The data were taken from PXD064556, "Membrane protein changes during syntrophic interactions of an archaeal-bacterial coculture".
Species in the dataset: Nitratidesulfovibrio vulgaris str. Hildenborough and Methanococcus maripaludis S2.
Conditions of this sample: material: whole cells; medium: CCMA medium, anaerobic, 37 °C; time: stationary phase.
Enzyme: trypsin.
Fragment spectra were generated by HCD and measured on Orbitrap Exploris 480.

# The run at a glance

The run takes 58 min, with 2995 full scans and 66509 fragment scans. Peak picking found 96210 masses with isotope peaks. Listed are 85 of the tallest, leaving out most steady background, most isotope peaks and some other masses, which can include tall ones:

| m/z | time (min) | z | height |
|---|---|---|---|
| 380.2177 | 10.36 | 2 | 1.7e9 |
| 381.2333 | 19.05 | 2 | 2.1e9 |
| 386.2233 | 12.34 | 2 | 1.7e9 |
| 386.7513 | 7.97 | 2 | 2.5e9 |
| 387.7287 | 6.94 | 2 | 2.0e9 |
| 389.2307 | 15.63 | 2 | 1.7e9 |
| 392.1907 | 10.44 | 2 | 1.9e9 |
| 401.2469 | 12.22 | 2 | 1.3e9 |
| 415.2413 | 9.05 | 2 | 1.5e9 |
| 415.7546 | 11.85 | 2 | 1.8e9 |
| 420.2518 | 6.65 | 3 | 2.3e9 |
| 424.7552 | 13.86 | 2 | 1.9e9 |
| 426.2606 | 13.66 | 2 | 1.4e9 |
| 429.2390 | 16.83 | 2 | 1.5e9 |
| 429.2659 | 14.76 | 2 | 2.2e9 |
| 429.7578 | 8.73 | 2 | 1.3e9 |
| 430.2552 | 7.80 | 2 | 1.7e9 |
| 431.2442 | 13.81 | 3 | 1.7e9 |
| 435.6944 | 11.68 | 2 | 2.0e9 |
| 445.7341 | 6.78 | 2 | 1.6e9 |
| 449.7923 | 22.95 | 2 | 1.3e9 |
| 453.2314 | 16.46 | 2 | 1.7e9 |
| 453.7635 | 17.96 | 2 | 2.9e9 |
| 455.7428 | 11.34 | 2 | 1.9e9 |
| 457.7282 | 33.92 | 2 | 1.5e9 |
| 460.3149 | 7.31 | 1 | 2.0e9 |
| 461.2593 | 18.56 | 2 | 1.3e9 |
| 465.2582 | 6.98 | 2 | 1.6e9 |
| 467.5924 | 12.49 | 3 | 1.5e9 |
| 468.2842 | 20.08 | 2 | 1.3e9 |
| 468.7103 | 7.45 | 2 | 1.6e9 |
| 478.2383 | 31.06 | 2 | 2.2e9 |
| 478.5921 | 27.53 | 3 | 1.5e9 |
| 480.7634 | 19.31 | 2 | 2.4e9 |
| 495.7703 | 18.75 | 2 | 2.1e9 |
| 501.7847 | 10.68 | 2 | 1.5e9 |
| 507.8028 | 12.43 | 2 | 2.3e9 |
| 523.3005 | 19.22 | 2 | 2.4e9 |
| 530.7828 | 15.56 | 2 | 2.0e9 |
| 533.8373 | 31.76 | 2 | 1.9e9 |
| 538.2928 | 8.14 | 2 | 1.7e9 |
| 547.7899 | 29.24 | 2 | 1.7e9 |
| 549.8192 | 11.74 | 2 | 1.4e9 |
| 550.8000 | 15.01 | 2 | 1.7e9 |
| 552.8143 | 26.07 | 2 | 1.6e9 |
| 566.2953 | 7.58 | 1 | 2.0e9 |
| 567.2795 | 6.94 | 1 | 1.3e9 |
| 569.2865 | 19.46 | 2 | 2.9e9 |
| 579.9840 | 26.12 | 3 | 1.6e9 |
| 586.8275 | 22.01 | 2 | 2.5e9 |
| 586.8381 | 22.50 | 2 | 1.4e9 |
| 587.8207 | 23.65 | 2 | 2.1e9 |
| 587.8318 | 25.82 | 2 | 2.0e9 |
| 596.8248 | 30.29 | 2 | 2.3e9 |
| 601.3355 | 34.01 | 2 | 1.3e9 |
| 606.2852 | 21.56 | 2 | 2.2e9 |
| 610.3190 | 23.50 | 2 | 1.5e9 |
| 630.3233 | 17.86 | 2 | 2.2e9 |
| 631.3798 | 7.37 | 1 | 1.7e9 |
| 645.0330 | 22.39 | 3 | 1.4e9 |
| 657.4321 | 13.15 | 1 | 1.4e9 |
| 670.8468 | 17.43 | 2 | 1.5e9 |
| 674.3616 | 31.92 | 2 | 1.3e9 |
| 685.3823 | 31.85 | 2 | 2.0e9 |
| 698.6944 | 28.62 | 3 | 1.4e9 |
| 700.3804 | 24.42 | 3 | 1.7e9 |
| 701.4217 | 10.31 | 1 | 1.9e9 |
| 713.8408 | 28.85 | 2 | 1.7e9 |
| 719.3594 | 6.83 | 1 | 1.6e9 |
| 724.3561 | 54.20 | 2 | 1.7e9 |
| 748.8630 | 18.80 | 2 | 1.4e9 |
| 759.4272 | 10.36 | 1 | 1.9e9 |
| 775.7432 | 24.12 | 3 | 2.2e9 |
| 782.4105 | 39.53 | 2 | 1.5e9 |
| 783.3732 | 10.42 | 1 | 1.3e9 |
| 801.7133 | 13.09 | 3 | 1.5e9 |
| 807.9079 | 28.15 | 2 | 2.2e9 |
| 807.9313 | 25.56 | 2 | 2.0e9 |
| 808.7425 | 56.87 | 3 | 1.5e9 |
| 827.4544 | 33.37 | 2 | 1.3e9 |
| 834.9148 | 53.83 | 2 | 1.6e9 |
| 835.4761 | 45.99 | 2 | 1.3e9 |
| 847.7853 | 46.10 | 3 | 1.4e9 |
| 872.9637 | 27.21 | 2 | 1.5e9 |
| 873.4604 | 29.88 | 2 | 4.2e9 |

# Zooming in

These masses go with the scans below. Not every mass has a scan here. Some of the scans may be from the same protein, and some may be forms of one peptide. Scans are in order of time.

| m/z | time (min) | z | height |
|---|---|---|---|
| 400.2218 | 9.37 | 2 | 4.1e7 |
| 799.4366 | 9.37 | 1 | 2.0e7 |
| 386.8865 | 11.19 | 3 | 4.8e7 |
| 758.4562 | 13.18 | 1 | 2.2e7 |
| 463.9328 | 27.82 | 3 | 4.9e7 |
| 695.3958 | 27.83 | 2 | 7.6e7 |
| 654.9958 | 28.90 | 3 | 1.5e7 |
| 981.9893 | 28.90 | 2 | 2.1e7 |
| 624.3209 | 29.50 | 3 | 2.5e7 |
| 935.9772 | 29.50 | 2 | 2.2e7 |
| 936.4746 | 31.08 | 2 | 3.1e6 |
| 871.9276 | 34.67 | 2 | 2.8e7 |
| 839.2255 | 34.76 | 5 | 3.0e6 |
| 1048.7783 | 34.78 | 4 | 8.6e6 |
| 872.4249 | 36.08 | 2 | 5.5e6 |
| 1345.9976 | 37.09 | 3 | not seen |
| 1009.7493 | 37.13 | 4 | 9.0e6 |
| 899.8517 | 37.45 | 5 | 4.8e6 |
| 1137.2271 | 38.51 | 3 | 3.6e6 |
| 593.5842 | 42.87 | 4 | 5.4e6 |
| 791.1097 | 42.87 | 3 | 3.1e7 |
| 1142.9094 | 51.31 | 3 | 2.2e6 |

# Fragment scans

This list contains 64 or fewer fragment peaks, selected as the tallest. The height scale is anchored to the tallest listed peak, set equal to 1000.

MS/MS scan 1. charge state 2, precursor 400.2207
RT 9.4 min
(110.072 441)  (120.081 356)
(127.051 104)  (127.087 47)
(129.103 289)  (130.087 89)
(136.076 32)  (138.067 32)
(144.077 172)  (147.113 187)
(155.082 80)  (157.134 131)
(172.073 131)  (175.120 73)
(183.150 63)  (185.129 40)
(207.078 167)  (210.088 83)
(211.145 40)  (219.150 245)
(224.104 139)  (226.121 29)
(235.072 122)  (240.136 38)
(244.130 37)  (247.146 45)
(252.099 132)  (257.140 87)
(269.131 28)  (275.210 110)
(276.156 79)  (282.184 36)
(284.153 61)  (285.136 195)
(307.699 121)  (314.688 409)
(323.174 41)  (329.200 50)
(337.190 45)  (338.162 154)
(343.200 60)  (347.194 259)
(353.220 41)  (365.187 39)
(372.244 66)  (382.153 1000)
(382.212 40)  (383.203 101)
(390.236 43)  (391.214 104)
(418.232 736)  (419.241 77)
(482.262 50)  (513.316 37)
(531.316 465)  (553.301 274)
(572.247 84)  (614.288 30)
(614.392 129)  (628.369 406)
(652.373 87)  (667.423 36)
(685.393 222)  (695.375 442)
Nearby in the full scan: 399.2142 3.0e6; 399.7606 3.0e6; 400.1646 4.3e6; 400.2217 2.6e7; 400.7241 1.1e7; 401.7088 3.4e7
Rank 1: NGPLAAEK - 0.99
Protein: Elongation factor 2 (fusA, Q6LXI2, Methanococcus maripaludis)
What each peak is: y4 418.232, y5 531.316, y6^2 314.688, y6 628.369, y1-H2O 129.103, y3 347.194, y7 685.393, y1 147.113, a2 144.077, b3-NH3 252.099, b2 172.073, parent-H2O^2 391.214, y1-NH3 130.087, y2 276.156, y7^2 343.200, PLAAE internal 482.262, PLAA internal 353.220, b4 382.212, b4-NH3 365.187, PLA internal 282.184

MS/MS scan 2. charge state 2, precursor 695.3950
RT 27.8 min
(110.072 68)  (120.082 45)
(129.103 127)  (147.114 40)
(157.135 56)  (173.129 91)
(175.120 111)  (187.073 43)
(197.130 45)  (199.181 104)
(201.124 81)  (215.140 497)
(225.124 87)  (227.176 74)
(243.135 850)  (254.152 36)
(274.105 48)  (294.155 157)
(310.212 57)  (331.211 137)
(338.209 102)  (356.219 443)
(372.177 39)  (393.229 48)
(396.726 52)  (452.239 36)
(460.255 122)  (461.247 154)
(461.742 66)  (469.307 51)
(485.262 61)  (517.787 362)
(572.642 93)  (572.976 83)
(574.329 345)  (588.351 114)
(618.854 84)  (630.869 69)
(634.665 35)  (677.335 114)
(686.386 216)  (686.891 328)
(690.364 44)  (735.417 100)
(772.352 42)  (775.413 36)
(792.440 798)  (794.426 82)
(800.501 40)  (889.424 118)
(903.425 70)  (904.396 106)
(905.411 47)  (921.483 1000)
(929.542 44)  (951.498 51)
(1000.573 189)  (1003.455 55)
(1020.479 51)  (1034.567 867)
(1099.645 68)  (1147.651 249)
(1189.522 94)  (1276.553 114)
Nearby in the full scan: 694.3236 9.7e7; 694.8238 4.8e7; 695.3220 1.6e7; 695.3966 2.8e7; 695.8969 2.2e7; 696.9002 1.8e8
Rank 1: ELIIEGFKEGVR - 0.99
Protein: Elongation factor 2 (fusA, Q6LXI2, Methanococcus maripaludis)
What each peak is: y8 921.483, y9 1034.567, b2 243.135, y7 792.440, a2 215.140, b3 356.219, y9^2 517.787, y10^2 574.329, parent-H2O^2 13C 686.891, y10 1147.651, parent-H2O^2 686.386, y8^2 461.247, y3 331.211, y4 460.255, y5 588.351, y1 175.120, LI-CO internal 199.181, b3-H2O 338.209, y6 735.417, b2-H2O 225.124, LI internal 227.176, y11^2 630.869, y7^2 396.726, b4 469.307, immonium F 120.082, EG internal 187.073, y8-H2O^2 452.239, y7-NH3 775.413

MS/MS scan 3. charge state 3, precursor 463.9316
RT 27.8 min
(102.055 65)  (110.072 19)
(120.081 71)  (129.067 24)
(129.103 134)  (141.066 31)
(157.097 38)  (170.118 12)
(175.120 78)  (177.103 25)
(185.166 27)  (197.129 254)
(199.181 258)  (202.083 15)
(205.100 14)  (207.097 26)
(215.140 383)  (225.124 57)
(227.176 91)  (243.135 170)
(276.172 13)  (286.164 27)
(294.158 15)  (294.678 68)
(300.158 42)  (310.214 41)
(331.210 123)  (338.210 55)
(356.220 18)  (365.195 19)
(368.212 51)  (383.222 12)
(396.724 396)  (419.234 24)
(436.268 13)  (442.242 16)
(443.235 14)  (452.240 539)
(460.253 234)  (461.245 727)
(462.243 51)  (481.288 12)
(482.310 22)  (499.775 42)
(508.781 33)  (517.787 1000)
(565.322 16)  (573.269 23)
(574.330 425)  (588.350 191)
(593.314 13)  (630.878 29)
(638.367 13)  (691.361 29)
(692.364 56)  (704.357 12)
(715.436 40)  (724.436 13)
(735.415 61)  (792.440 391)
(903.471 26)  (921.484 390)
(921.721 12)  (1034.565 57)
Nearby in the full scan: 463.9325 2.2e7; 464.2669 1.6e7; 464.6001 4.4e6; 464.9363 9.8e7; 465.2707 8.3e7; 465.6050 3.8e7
Same neutral mass as scan 2, at another charge and at about the same time. The peaks in common include that scan's y7, y7^2, y8, y8^2, y9, y9^2, y10^2 and y11^2.
Rank 1: ELIIEGFKEGVR - 0.99
Protein: Elongation factor 2 (fusA, Q6LXI2, Methanococcus maripaludis)
What each peak is: y9^2 517.787, y8^2 461.245, y8-H2O^2 452.240, y10^2 574.330, y7^2 396.724, y7 792.440, y8 921.484, a2 215.140, LI-CO internal 199.181, y4 460.253, y5 588.350, b2 243.135, GV-CO internal 129.103, y3 331.210, LI internal 227.176, y1 175.120, immonium F 120.081, y5^2 294.678, a1 102.055, y6 735.415, y9 1034.565, b2-H2O 225.124, b3-H2O 338.210, y6^2 368.212, IEG internal 300.158, GV internal 157.097, y9-H2O^2 508.781, y11^2 630.878, y5-NH3^2 286.164, y8-H2O 903.471, GF-CO internal 177.103, b3 356.220, y10-H2O^2 565.322, y4-H2O 442.242, GF internal 205.100, FK internal 276.172, y10^3 383.222

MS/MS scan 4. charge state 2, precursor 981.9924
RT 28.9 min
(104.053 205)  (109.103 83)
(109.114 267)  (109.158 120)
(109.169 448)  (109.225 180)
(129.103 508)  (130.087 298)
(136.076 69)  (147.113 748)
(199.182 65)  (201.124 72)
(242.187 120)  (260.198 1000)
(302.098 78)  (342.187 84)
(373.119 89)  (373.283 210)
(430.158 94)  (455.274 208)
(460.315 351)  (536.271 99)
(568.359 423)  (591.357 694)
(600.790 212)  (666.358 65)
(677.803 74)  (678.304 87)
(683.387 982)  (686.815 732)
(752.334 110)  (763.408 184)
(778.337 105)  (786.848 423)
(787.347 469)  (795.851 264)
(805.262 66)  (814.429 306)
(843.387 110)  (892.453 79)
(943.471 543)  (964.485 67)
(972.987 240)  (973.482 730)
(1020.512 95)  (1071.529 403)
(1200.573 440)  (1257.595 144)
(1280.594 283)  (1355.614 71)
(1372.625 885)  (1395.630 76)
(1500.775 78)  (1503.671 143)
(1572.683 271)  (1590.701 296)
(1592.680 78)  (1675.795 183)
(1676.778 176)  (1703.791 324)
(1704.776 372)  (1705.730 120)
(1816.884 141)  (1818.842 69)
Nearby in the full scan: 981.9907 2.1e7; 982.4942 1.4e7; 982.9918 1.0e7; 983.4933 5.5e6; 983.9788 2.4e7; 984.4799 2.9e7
Rank 1: RGQILDMEQEGDMSIIK - 0.99
Protein: Elongation factor 2 (fusA, Q6LXI2, Methanococcus maripaludis)
What each peak is: y2 260.198, b6 683.387, b12 1372.625, y1 147.113, b12^2 686.815, parent-NH3^2 973.482, y5 591.357, b8 943.471, y1-H2O 129.103, b14-H2O^2 13C 787.347, b10 1200.573, b5 568.359, b14-H2O^2 786.848, b9 1071.529, y4 460.315, b15 1703.791, b7 814.429, y1-NH3 130.087, b14 1590.701, y11 1280.594, b14-H2O 1572.683, b14^2 795.851, parent-H2O^2 972.987, b10^2 600.790, y3 373.283, b4 455.274, immonium M 104.053, y7 763.408, a15 1675.795, b11 1257.595, b13 1503.671, y2-H2O 242.187, b15-H2O^2 843.387, b13^2 752.334, b9^2 536.271, y9 1020.512, QEGD internal 430.158, b12-NH3^2 678.304, b3 342.187, y8 892.453, EGD internal 302.098, y12 1395.630, b12-H2O^2 677.803, SI internal 201.124, b6-NH3 666.358

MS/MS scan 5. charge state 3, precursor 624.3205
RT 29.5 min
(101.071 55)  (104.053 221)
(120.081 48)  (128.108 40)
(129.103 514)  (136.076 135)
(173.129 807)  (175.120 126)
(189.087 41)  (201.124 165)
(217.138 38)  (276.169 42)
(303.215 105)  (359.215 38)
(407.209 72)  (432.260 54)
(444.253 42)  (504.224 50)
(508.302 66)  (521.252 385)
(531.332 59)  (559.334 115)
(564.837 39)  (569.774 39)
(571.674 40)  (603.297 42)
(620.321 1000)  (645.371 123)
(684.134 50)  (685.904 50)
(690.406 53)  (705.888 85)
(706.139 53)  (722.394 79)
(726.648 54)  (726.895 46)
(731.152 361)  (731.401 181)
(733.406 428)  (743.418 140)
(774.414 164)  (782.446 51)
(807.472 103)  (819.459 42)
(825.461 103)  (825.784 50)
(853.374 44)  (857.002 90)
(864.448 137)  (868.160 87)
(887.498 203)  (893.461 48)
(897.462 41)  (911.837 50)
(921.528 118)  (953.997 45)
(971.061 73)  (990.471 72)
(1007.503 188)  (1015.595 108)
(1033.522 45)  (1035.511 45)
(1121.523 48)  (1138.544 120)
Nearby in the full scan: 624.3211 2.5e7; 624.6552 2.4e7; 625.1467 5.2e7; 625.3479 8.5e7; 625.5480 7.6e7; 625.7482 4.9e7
Rank 1: KVMSIYNGNMIVNMTR - 0.99
Protein: Elongation factor 2 (fusA, Q6LXI2, Methanococcus maripaludis)
What each peak is: y5 620.321, SI-CO internal 173.129, y6 733.406, y4 521.252, immonium M 104.053, b9 1007.503, SI internal 201.124, y7 864.448, immonium Y 136.076, y1 175.120, b10 1138.544, b5 559.334, b6 722.394, y3 407.209, b9-NH3 990.471, a5 531.332, y4-NH3 504.224, b8 893.461, b10-NH3 1121.523, y9 1035.511, y5-NH3 603.297, y2 276.169, b10^2 569.774, b3 359.215

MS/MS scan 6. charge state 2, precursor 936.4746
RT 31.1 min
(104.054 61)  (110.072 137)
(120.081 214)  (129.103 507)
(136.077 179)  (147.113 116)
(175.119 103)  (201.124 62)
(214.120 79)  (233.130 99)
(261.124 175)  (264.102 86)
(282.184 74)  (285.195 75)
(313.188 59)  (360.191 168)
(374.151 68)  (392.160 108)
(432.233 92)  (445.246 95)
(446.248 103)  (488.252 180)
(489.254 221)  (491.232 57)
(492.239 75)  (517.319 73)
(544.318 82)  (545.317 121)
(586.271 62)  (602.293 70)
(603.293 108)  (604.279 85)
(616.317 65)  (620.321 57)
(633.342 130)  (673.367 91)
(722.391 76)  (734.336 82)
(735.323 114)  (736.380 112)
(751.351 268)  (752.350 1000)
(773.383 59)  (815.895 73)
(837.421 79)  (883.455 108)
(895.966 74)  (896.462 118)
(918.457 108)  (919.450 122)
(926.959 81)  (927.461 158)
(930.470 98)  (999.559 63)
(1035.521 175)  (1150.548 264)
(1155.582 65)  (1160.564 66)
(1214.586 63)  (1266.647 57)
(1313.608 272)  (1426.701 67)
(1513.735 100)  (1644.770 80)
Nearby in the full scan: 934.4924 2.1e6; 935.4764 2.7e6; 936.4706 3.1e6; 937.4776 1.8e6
Compared with scan 5, this peptide measures about 0.99 Da heavier. Recurring here: scan 5's b6, y1, y5 and y9.
Rank 1: KVMSIYN[Deamidated]GNMIVNMTR - 0.99
Protein: Elongation factor 2 (fusA, Q6LXI2, Methanococcus maripaludis)
What each peak is: y11 1313.608, y10 1150.548, immonium Y 136.077, y9 1035.521, parent-H2O^2 927.461, y5-NH3 603.293, b4 446.248, y1 175.119, y13 1513.735, y14 1644.770, b7 837.421, b6 722.391, y12 1426.701, immonium M 104.054, y5 620.321

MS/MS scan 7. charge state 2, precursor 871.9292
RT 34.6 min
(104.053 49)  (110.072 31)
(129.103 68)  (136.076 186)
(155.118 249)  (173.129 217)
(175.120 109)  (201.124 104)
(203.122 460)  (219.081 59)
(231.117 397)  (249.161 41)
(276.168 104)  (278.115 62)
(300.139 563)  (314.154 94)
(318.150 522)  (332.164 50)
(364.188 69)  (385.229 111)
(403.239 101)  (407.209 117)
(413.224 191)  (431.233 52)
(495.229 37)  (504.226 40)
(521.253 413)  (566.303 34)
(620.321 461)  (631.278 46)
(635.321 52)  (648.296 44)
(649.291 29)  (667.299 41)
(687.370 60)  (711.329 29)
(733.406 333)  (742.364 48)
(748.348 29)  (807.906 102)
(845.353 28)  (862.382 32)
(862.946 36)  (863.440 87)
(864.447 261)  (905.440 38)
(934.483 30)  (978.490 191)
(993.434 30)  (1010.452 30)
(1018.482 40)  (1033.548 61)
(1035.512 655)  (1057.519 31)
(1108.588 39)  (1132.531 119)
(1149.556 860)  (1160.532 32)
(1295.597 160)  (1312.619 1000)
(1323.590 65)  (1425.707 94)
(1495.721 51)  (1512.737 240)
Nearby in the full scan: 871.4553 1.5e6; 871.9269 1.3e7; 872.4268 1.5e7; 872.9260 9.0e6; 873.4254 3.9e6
Compared with scan 5, this peptide measures about 128.10 Da lighter. The peaks in common include that scan's y1, y2, y3, y4, y5, y6, y7 and y9. Shifted by that mass: scan 5's b3 to 231.117 (b2 here), b5 to 431.233 (b4 here), b10 to 1010.452 (b9 here).
Rank 1: VMSIYNGNMIVNMTR - 0.99
Protein: Elongation factor 2 (fusA, Q6LXI2, Methanococcus maripaludis)
What each peak is: y11 1312.619, y10 1149.556, y9 1035.512, b3-H2O 300.139, b3 318.150, y5 620.321, a2 203.122, y4 521.253, b2 231.117, y6 733.406, y7 864.447, y13 1512.737, SI-CO internal 173.129, b4-H2O 413.224, y8 978.490, immonium Y 136.076, y11-NH3 1295.597, y10-NH3 1132.531, y3 407.209, y1 175.120, SI internal 201.124, y2 276.168, a4 403.239, MSI-H2O internal 314.154, y12 1425.707, SIY internal 364.188, YN internal 278.115, MS internal 219.081, b4 431.233, y13-NH3 1495.721, MSI internal 332.164, immonium M 104.053, y11-NH3^2 648.296, y9-NH3 1018.482, y4-NH3 504.226, MSIY internal 495.229, b8-NH3 862.382, b9 1010.452

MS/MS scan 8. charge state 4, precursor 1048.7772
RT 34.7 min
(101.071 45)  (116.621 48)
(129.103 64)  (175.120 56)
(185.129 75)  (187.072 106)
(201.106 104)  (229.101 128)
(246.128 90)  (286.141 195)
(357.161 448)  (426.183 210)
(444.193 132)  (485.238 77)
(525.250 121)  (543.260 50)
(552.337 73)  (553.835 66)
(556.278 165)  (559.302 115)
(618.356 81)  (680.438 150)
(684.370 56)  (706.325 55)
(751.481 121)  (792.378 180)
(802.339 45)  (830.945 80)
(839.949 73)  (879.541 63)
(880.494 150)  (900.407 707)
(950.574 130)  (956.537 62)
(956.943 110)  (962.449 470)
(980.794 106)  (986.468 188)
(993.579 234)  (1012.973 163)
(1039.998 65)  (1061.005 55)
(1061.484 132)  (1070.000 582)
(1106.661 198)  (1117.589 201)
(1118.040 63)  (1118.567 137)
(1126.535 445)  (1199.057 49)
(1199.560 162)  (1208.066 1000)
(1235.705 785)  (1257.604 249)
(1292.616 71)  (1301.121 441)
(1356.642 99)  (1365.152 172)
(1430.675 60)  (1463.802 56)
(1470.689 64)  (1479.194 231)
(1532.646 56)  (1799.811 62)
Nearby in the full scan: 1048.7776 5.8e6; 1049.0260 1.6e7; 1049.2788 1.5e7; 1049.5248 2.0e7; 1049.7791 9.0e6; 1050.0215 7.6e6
Rank 1: DAVAQAKPVLLEPMQSVYINTPQDYMGDGMKEINNRR - 0.99
Protein: Elongation factor 2 (fusA, Q6LXI2, Methanococcus maripaludis)
What each peak is: y20^2 1208.066, b12 1235.705, y18^2 1070.000, y16^2 962.449, PMQ internal 357.161, y19^2 1126.535, y22^2 1301.121, y21^2 1257.604, b10 993.579, y25^2 1479.194, y9 1117.589, b11 1106.661, b3 286.141, y25^3 986.468, y13^2 792.378, y23^2 1365.152, b6 556.278, y17^2 1012.973, y20-NH3^2 1199.560, b9 880.494, PMQS internal 444.193, y18-NH3^2 1061.484, PM internal 229.101, b2 187.072, PM-CO internal 201.106, y23-NH3^2 1356.642, b12^2 618.356, b16-H2O^2 830.945, b5 485.238, b16^2 839.949, y22-NH3^2 1292.616, b11^2 553.835, y25-NH3^2 1470.689, y24^2 1430.675, b7 684.370, b14 1463.802, y1 175.120, PMQSVY internal 706.325, PMQSV internal 543.260, y20-H2O^2 1199.057, immonium Q 101.071

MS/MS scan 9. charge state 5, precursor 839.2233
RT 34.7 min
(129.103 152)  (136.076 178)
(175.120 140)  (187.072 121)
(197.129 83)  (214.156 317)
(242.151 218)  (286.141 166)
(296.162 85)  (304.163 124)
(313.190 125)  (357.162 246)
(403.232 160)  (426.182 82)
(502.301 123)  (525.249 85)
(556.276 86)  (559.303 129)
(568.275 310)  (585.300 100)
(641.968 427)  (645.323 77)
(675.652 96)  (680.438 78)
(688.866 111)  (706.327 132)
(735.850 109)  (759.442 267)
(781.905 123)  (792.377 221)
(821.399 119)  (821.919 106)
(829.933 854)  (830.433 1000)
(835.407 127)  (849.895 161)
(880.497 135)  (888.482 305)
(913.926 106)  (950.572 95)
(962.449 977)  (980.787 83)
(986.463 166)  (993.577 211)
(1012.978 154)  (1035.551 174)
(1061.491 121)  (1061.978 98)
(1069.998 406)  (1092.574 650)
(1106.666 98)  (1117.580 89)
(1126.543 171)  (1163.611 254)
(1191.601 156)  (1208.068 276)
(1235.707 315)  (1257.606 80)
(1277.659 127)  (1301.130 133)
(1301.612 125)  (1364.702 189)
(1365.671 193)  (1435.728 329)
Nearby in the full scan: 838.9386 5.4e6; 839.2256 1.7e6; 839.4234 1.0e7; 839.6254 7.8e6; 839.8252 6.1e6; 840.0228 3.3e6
Same neutral mass as scan 8, in a different charge state and at about the same time. The peaks in common include that scan's y16^2, y17^2, y18^2, y19^2, y20^2, y21^2, y22^2 and y25^3.
Rank 1: DAVAQAKPVLLEPMQSVYINTPQDYMGDGMKEINNRR - 0.99
Protein: Elongation factor 2 (fusA, Q6LXI2, Methanococcus maripaludis)
What each peak is: y16^2 962.449, y16^3 641.968, y18^2 1069.998, b12 1235.707, y20^2 1208.068, PMQ internal 357.162, y13^2 792.377, b10 993.577, immonium Y 136.076, y19^2 1126.543, y25^3 986.463, b3 286.141, y14^2 849.895, y17^2 1012.978, y1 175.120, b9 880.497, y22^2 1301.130, PMQSVY internal 706.327, y4 559.303, y18-NH3^2 1061.491, b2 187.072, y15^2 913.926, b11 1106.666, y17^3 675.652, y9 1117.580, b6 556.276, y21^2 1257.606, y11^2 645.323
Probable co-eluting peptide: QIASNAGFEGSIVVER/2 at m/z 838.94, with b2 242.151, y2 304.163, b3 313.190, y3 403.232, y4 502.301, b6 585.300, y7 759.442, y8 888.482, y9 1035.551, y10 1092.574, y11 1163.611, y12 1277.659, y14 1435.728

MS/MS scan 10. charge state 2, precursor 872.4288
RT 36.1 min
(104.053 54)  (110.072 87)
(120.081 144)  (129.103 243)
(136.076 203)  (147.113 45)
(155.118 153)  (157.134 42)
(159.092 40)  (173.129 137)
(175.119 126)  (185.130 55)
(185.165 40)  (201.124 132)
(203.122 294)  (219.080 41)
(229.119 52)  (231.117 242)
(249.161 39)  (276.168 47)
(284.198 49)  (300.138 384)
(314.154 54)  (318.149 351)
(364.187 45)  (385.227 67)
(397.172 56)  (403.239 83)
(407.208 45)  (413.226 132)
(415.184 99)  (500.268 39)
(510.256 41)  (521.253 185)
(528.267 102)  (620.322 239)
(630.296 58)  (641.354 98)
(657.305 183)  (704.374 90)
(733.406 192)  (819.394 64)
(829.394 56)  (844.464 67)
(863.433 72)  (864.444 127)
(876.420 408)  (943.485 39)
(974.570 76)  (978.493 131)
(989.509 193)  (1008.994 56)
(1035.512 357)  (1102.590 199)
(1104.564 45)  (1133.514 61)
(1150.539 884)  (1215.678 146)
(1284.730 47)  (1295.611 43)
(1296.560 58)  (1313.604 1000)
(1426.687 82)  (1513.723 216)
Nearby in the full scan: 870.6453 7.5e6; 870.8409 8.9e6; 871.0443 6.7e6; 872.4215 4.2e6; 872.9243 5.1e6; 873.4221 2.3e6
Against scan 7, this peptide measures about 1.00 Da heavier. Shared peaks include scan 7's y2, y3, y4, y5, y6, y7, y8 and y9. Shifted by that mass: that scan's y10 to 1150.539, y11 to 1313.604, y12 to 1426.687, y13 to 1513.723.
Rank 1: VMSIYN[Deamidated]GNMIVNMTR - 0.90
Protein: Elongation factor 2 (fusA, Q6LXI2, Methanococcus maripaludis)
What each peak is: y11 1313.604, y10 1150.539, b3-H2O 300.138, y9 1035.512, b3 318.149, a2 203.122, b2 231.117, y5 620.322, y13 1513.723, immonium Y 136.076, y6 733.406, y4 521.253, y11^2 657.305, SI-CO internal 173.129, b4-H2O 413.226, SI internal 201.124, y8 978.493, y7 864.444, y1 175.119, y12 1426.687, y10-NH3 1133.514, immonium M 104.053, y2 276.168, y3 407.208, SIY internal 364.187, MS internal 219.080

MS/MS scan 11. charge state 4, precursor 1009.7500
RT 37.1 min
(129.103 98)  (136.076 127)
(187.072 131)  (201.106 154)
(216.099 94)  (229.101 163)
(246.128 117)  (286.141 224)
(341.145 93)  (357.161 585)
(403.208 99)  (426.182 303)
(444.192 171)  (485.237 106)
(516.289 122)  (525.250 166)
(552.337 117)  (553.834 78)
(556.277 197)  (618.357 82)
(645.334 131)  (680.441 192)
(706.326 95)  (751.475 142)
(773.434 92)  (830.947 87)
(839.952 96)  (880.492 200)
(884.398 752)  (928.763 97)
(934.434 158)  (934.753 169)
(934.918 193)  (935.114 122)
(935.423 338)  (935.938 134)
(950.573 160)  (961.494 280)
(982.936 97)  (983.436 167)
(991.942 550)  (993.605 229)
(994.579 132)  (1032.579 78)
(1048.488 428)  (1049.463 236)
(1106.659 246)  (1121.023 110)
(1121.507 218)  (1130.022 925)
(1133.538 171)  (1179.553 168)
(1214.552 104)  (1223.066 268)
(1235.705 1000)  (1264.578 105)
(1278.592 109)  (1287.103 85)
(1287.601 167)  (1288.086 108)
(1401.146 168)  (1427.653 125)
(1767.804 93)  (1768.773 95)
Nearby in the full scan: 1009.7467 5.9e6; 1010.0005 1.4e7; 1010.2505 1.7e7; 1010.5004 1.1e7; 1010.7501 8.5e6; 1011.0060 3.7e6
Compared with scan 8, this peptide measures about 156.11 Da lighter. The peaks in common include that scan's b5, b6, b9, b11, b11^2, b12, b12^2 and b16^2. Shifted by that mass, divided by the ion's charge: scan 8's y9 to 961.494 (y8 here), y16^2 to 884.398 (y15^2 here), y17^2 to 934.918 (y16^2 here), y18^2 to 991.942 (y17^2 here), y19^2 to 1048.488 (y18^2 here).
Rank 1: DAVAQAKPVLLEPMQSVYINTPQDYMGDGMKEINNR - 0.99
Protein: Elongation factor 2 (fusA, Q6LXI2, Methanococcus maripaludis)
What each peak is: b12 1235.705, y19^2 1130.022, y15^2 884.398, PMQ internal 357.161, y17^2 991.942, y18^2 1048.488, y16^2 13C 935.423, y8 961.494, y21^2 1223.066, b11 1106.659, b3 286.141, y19-NH3^2 1121.507, b9 880.492, b6 556.277, y16^2 934.918, y10 1133.538, PMQS internal 444.192, y24^2 1401.146, y20^2 1179.553, y17-NH3^2 983.436, y22^2 13C 1287.601, PM internal 229.101, y24^3 934.434, PM-CO internal 201.106, b2 187.072, y5 645.334, immonium Y 136.076, y12 1427.653, y4 516.289, y19-H2O^2 1121.023, y22-NH3^2 1278.592, b5 485.237, y11 1264.578, y21-NH3^2 1214.552, y3 403.208, y17-H2O^2 982.936, b16^2 839.952, PMQSVY internal 706.326, QS internal 216.099, y15 1767.804, PQD internal 341.145, y6 773.434, b16-H2O^2 830.947, y22^2 1287.103, b12^2 618.357, b11^2 553.834

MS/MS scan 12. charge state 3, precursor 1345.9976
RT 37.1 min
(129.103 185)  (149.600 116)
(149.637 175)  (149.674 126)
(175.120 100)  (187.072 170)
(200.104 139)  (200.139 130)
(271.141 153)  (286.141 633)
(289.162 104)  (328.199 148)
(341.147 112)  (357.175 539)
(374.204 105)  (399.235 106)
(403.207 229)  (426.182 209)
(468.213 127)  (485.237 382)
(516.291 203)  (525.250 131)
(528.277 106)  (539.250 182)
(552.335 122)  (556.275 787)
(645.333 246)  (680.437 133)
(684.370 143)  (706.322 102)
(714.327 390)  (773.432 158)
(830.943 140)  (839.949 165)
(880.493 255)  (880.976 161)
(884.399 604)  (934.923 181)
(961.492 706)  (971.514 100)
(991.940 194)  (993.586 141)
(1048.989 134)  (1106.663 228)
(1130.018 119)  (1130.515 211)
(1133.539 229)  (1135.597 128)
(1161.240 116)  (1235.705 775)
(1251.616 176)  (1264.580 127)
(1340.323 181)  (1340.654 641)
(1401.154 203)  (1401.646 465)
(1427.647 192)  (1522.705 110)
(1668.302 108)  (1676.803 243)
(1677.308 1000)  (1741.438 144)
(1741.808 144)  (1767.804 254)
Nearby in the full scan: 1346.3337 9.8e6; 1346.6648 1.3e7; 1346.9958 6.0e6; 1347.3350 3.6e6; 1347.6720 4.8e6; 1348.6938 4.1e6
The same neutral mass as scan 11, in a different charge state and at about the same time. Recurring here: that scan's y10, y11, y12, y15^2, y16^2, y17^2, y19^2 and y24^2.
Rank 1: DAVAQAKPVLLEPMQSVYINTPQDYMGDGMKEINNR - 0.99
Protein: Elongation factor 2 (fusA, Q6LXI2, Methanococcus maripaludis)
What each peak is: b6 556.275, b12 1235.705, y8 961.492, parent-NH3^3 13C 1340.654, b3 286.141, y15^2 884.399, b4 357.175, y24^2 13C 1401.646, y12^2 714.327, b5 485.237, b9 880.493, y5 645.333, y29^2 1676.803, y3 403.207, y10 1133.539, b11 1106.663, y19^2 13C 1130.515, y4 516.291, y24^2 1401.154, y17^2 991.940, y12 1427.647, b6-NH3 539.250, parent-NH3^3 1340.323, y16^2 934.923, b2 187.072, b16^2 839.949, b17-NH3^2 880.976, y6 773.432, AQA internal 271.141, QAK internal 328.199, b7 684.370, b10 993.586, b16-H2O^2 830.943, AQ internal 200.104, AK internal 200.139, b5-NH3 468.213, y11 1264.580, y19^2 1130.018, PQD internal 341.147, y29-NH3^2 1668.302, a6 528.277, AQAK internal 399.235, y2 289.162, PMQSVY internal 706.322, y1 175.120

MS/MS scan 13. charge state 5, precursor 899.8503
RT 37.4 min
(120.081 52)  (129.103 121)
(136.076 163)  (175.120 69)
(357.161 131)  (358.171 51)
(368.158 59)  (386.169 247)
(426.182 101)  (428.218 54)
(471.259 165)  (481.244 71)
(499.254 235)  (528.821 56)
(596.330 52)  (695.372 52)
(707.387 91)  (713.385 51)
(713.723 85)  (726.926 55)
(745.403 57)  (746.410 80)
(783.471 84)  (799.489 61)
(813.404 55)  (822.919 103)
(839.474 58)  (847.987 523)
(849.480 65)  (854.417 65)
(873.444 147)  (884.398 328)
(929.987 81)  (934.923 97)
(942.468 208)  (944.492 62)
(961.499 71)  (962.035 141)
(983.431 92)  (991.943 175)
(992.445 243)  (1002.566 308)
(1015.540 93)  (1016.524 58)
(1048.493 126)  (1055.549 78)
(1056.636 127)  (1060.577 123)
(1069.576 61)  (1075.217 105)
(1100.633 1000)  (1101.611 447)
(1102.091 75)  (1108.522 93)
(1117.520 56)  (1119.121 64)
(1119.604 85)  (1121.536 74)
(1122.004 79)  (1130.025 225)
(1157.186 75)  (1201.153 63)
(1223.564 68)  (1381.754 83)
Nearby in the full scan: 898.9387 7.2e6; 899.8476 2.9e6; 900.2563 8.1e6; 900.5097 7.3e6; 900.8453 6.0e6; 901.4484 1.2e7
Against scan 12, the neutral mass is about 459.24 Da heavier. Recurring here: scan 12's y1, y8, y15^2, y16^2, y17^2 and y19^2. Shifted by that mass, divided by the ion's charge: that scan's b3 to 745.403 (b7 here), b5 to 944.492 (b9 here), b6 to 1015.540 (b10 here), b16^2 to 1069.576 (b20^2 here).
Rank 1: FGVRDAVAQAKPVLLEPMQSVYINTPQDYMGDGMKEINNR - 0.90
Protein: Elongation factor 2 (fusA, Q6LXI2, Methanococcus maripaludis)
What each peak is: b16^2 847.987, y15^2 884.398, y17^2 13C 992.445, y4-NH3 499.254, y19^2 1130.025, y17^2 991.943, immonium Y 136.076, b18^2 962.035, PMQ internal 357.161, y18^2 1048.493, b20-H2O^2 1060.577, y16^2 934.923, b10 1015.540, y17-NH3^2 983.431, b20^3 13C 713.723, b15^2 783.471, b21^3 746.410, y8^2 481.244, y8 961.499, y1 175.120, b21^2 1119.121, b9 944.492, b20^2 1069.576, b16-NH3^2 839.474, b7 745.403, b14^2 726.926, immonium F 120.081, b20^3 713.385
Probable co-eluting peptide: AAGGEIPVPLDVVVGPELADGAPATVRK/3 at m/z 900.18, with b5 386.169, b8 695.372, y8 799.489, b12 1119.604, y14 1381.754

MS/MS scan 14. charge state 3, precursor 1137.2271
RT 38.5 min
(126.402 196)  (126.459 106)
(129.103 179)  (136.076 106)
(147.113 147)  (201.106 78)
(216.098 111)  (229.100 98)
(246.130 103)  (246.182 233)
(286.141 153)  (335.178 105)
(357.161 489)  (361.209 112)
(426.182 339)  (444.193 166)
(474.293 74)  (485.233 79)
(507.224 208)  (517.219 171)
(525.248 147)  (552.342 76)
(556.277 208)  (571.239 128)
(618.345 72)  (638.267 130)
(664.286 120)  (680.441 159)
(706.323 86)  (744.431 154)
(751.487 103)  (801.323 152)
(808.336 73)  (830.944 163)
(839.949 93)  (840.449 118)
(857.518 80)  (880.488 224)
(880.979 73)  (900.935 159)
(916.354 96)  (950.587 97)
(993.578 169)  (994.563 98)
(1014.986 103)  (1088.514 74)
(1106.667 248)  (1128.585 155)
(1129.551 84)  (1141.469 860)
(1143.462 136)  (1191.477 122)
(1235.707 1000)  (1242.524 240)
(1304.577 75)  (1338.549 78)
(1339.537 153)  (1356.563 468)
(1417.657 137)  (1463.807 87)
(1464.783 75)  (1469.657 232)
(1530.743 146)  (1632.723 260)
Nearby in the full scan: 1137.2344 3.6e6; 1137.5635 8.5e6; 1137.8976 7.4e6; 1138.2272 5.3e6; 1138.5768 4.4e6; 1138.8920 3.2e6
Against scan 11, this peptide measures about 626.31 Da lighter. Shared peaks include scan 11's b3, b5, b6, b9, b11, b12, b12^2 and b16^2. Moved by the same mass: that scan's y8 to 335.178 (y3 here), y10 to 507.224 (y5 here), y11 to 638.267 (y6 here), y12 to 801.323 (y7 here), y15 to 1141.469 (y10 here).
Rank 1: DAVAQAKPVLLEPMQSVYINTPQDYMGDGMK - 0.99
Protein: Elongation factor 2 (fusA, Q6LXI2, Methanococcus maripaludis)
What each peak is: b12 1235.707, y10 1141.469, PMQ internal 357.161, y12 1356.563, y14 1632.723, b11 1106.667, y11 1242.524, y13 1469.657, b9 880.488, y5 507.224, b6 556.277, y1-H2O 129.103, b10 993.578, PMQS internal 444.193, b16-H2O^2 830.944, b3 286.141, y12-NH3 1339.537, y7 801.323, y1 147.113, y6 638.267, y10^2 571.239, b16^2 13C 840.449, QS internal 216.098, immonium Y 136.076, y3 335.178, PM internal 229.100, y8 916.354, b16^2 839.949, b14 1463.807, PMQSVY internal 706.323, b5 485.233, y12-H2O 1338.549, PM-CO internal 201.106, PVLLE internal 552.342, y14-NH3^2 808.336, b17-NH3^2 880.979, b12^2 618.345

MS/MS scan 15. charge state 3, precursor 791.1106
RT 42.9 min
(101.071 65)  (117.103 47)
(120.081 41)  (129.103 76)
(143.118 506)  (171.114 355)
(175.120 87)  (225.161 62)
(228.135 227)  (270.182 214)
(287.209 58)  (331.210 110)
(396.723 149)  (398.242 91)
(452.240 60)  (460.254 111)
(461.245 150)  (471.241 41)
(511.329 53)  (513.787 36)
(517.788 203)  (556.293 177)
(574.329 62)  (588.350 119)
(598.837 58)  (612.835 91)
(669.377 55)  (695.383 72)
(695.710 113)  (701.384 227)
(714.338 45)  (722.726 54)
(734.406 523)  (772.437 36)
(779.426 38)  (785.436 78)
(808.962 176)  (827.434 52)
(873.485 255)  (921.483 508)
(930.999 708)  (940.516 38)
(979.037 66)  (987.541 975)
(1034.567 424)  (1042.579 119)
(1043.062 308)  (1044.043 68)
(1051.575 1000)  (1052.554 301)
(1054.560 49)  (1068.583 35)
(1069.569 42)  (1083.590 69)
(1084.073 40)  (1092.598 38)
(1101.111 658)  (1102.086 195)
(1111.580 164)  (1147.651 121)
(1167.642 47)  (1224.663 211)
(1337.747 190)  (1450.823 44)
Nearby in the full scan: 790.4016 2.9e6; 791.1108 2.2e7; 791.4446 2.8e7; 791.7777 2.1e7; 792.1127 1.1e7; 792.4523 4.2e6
Compared with scan 2, this peptide measures about 981.53 Da heavier. The peaks in common include scan 2's y5, y7^2, y8, y8^2, y9, y9^2, y10 and y10^2. Moved by the same mass: that scan's b2 to 1224.663 (b11 here), b3 to 1337.747 (b12 here), b4 to 1450.823 (b13 here).
Rank 1: GIVQLDEARELIIEGFKEGVR - 0.99
Protein: Elongation factor 2 (fusA, Q6LXI2, Methanococcus maripaludis)
What each peak is: y18^2 1051.575, y17^2 987.541, y16^2 930.999, y19^2 1101.111, y19^3 734.406, y8 921.483, a2 143.118, y9 1034.567, b2 171.114, y18-NH3^2 1043.062, y15^2 873.485, VQ internal 228.135, y18^3 701.384, b3 270.182, b11 1224.663, y9^2 517.788, b12 1337.747, b10^2 556.293, y14^2 808.962, b10 1111.580, y8^2 461.245, y7^2 396.723, y10 1147.651, y5 588.350, y4 460.254, y3 331.210, b4 398.242, b11^2 612.835, y1 175.120, parent-NH3^3 785.436, a10 1083.590, immonium Q 101.071, y10^2 574.329, y8-H2O^2 452.240, b12^2 669.377, b5 511.329, b13 1450.823, immonium F 120.081, y19-NH3^2 1092.598

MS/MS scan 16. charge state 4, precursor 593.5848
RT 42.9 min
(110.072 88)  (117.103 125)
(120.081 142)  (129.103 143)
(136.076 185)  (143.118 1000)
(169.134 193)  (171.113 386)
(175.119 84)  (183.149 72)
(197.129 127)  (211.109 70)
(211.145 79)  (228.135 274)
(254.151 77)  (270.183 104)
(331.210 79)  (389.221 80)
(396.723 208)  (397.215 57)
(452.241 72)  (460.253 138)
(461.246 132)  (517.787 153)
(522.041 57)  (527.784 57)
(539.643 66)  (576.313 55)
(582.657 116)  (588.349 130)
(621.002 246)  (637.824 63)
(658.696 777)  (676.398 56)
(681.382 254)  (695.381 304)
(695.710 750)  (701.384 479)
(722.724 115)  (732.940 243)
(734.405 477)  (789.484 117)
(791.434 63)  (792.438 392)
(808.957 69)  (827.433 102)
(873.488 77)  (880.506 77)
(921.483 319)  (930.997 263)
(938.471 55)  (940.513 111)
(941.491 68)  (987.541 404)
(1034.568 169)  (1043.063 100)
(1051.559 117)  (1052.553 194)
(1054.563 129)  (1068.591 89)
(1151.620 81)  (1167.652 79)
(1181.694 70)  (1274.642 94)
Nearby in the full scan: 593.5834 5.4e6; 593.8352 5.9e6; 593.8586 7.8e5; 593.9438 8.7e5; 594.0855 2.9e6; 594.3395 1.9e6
The same neutral mass as scan 15, in a different charge state and at about the same time. The peaks in common include scan 15's y9^2, y14^2, y15^2, y16^2, y17^2, y18^2, y18^3 and y19^3.
Rank 1: GIVQLDEARELIIEGFKEGVR - 0.99
Protein: Elongation factor 2 (fusA, Q6LXI2, Methanococcus maripaludis)
What each peak is: a2 143.118, y17^3 658.696, y18^3 701.384, y19^3 734.405, y17^2 987.541, y7 792.438, b2 171.113, y8 921.483, VQ internal 228.135, y16^2 930.997, y16^3 621.002, y7^2 396.723, y9 1034.568, y9^2 517.787, immonium F 120.081, y4 460.253, y8^2 461.246, y5 588.349, y18^2 1051.559, y15^3 582.657, b3 270.183, y18-NH3^2 1043.063, y1 175.119, y3 331.210, y15^2 873.488, y8-H2O^2 452.241, y14^2 808.957, y14^3 539.643

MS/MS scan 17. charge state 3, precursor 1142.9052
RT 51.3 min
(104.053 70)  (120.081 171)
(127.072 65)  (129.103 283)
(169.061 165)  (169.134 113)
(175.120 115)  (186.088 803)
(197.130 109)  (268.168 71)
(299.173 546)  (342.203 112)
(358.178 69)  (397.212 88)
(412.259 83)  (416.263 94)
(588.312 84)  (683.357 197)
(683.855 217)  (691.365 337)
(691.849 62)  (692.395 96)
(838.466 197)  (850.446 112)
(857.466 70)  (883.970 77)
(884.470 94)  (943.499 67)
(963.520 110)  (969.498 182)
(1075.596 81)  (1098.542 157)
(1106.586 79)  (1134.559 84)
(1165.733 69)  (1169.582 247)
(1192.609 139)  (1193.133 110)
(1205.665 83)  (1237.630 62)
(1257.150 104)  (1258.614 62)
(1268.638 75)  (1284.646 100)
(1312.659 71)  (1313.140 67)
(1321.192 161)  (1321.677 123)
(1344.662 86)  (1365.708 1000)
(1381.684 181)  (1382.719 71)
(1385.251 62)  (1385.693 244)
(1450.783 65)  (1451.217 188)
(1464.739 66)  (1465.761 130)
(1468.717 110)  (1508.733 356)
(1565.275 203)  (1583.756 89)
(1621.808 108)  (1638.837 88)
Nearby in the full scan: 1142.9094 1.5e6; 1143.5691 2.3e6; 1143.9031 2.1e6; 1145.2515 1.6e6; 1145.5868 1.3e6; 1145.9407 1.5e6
Rank 1: GQILDMEQEGDMSIIKSSVPVAEMFGFAGAIR - 0.90
Protein: Elongation factor 2 (fusA, Q6LXI2, Methanococcus maripaludis)
What each peak is: y13 1365.708, b2 186.088, b3 299.173, y11 1169.582, y13^2 13C 683.855, y13^2 683.357, y8 838.466, y9 969.498, immonium F 120.081, b2-NH3 169.061, y10 1098.542, y1 175.120, VP-CO internal 169.134, ILD internal 342.203, VP internal 197.130, y16-NH3 1621.808, y17^2 13C 884.470, y4 416.263, PVAE internal 397.212, y16 1638.837, b4 412.259, y17^2 883.970, y12 1268.638, PVA internal 268.168, immonium M 104.053

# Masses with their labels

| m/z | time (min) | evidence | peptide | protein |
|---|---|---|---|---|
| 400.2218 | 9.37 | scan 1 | NGPLAAEK | fusA |
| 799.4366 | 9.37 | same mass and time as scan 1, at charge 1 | NGPLAAEK | fusA |
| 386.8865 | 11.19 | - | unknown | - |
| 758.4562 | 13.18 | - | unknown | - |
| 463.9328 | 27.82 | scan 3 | ELIIEGFKEGVR | fusA |
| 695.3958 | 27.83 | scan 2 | ELIIEGFKEGVR | fusA |
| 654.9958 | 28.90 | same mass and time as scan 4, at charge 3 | RGQILDMEQEGDMSIIK | fusA |
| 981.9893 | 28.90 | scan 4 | RGQILDMEQEGDMSIIK | fusA |
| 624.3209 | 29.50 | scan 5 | KVMSIYNGNMIVNMTR | fusA |
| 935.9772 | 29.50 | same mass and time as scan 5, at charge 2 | KVMSIYNGNMIVNMTR | fusA |
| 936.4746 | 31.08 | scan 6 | KVMSIYN[Deamidated]GNMIVNMTR | fusA |
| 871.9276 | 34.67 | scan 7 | VMSIYNGNMIVNMTR | fusA |
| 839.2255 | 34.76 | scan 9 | DAVAQAKPVLLEPMQSVYINTPQDYMGDGMKEINNRR | fusA |
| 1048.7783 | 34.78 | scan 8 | DAVAQAKPVLLEPMQSVYINTPQDYMGDGMKEINNRR | fusA |
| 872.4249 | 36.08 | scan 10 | VMSIYN[Deamidated]GNMIVNMTR | fusA |
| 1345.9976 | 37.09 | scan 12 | DAVAQAKPVLLEPMQSVYINTPQDYMGDGMKEINNR | fusA |
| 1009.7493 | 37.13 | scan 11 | DAVAQAKPVLLEPMQSVYINTPQDYMGDGMKEINNR | fusA |
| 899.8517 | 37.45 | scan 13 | FGVRDAVAQAKPVLLEPMQSVYINTPQDYMGDGMKEINNR | fusA |
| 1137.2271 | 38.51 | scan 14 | DAVAQAKPVLLEPMQSVYINTPQDYMGDGMK | fusA |
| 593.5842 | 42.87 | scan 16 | GIVQLDEARELIIEGFKEGVR | fusA |
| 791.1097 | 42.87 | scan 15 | GIVQLDEARELIIEGFKEGVR | fusA |
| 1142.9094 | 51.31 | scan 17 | GQILDMEQEGDMSIIKSSVPVAEMFGFAGAIR | fusA |

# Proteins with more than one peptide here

- Scans 1, 2, 3, 4, 5, 6, 7, 8, 9, 10, 11, 12, 13, 14, 15, 16 and 17: 11 peptides of Elongation factor 2 (fusA, Q6LXI2, Methanococcus maripaludis). These scans cover residues 540-584 and 615-687 of its 727 residues.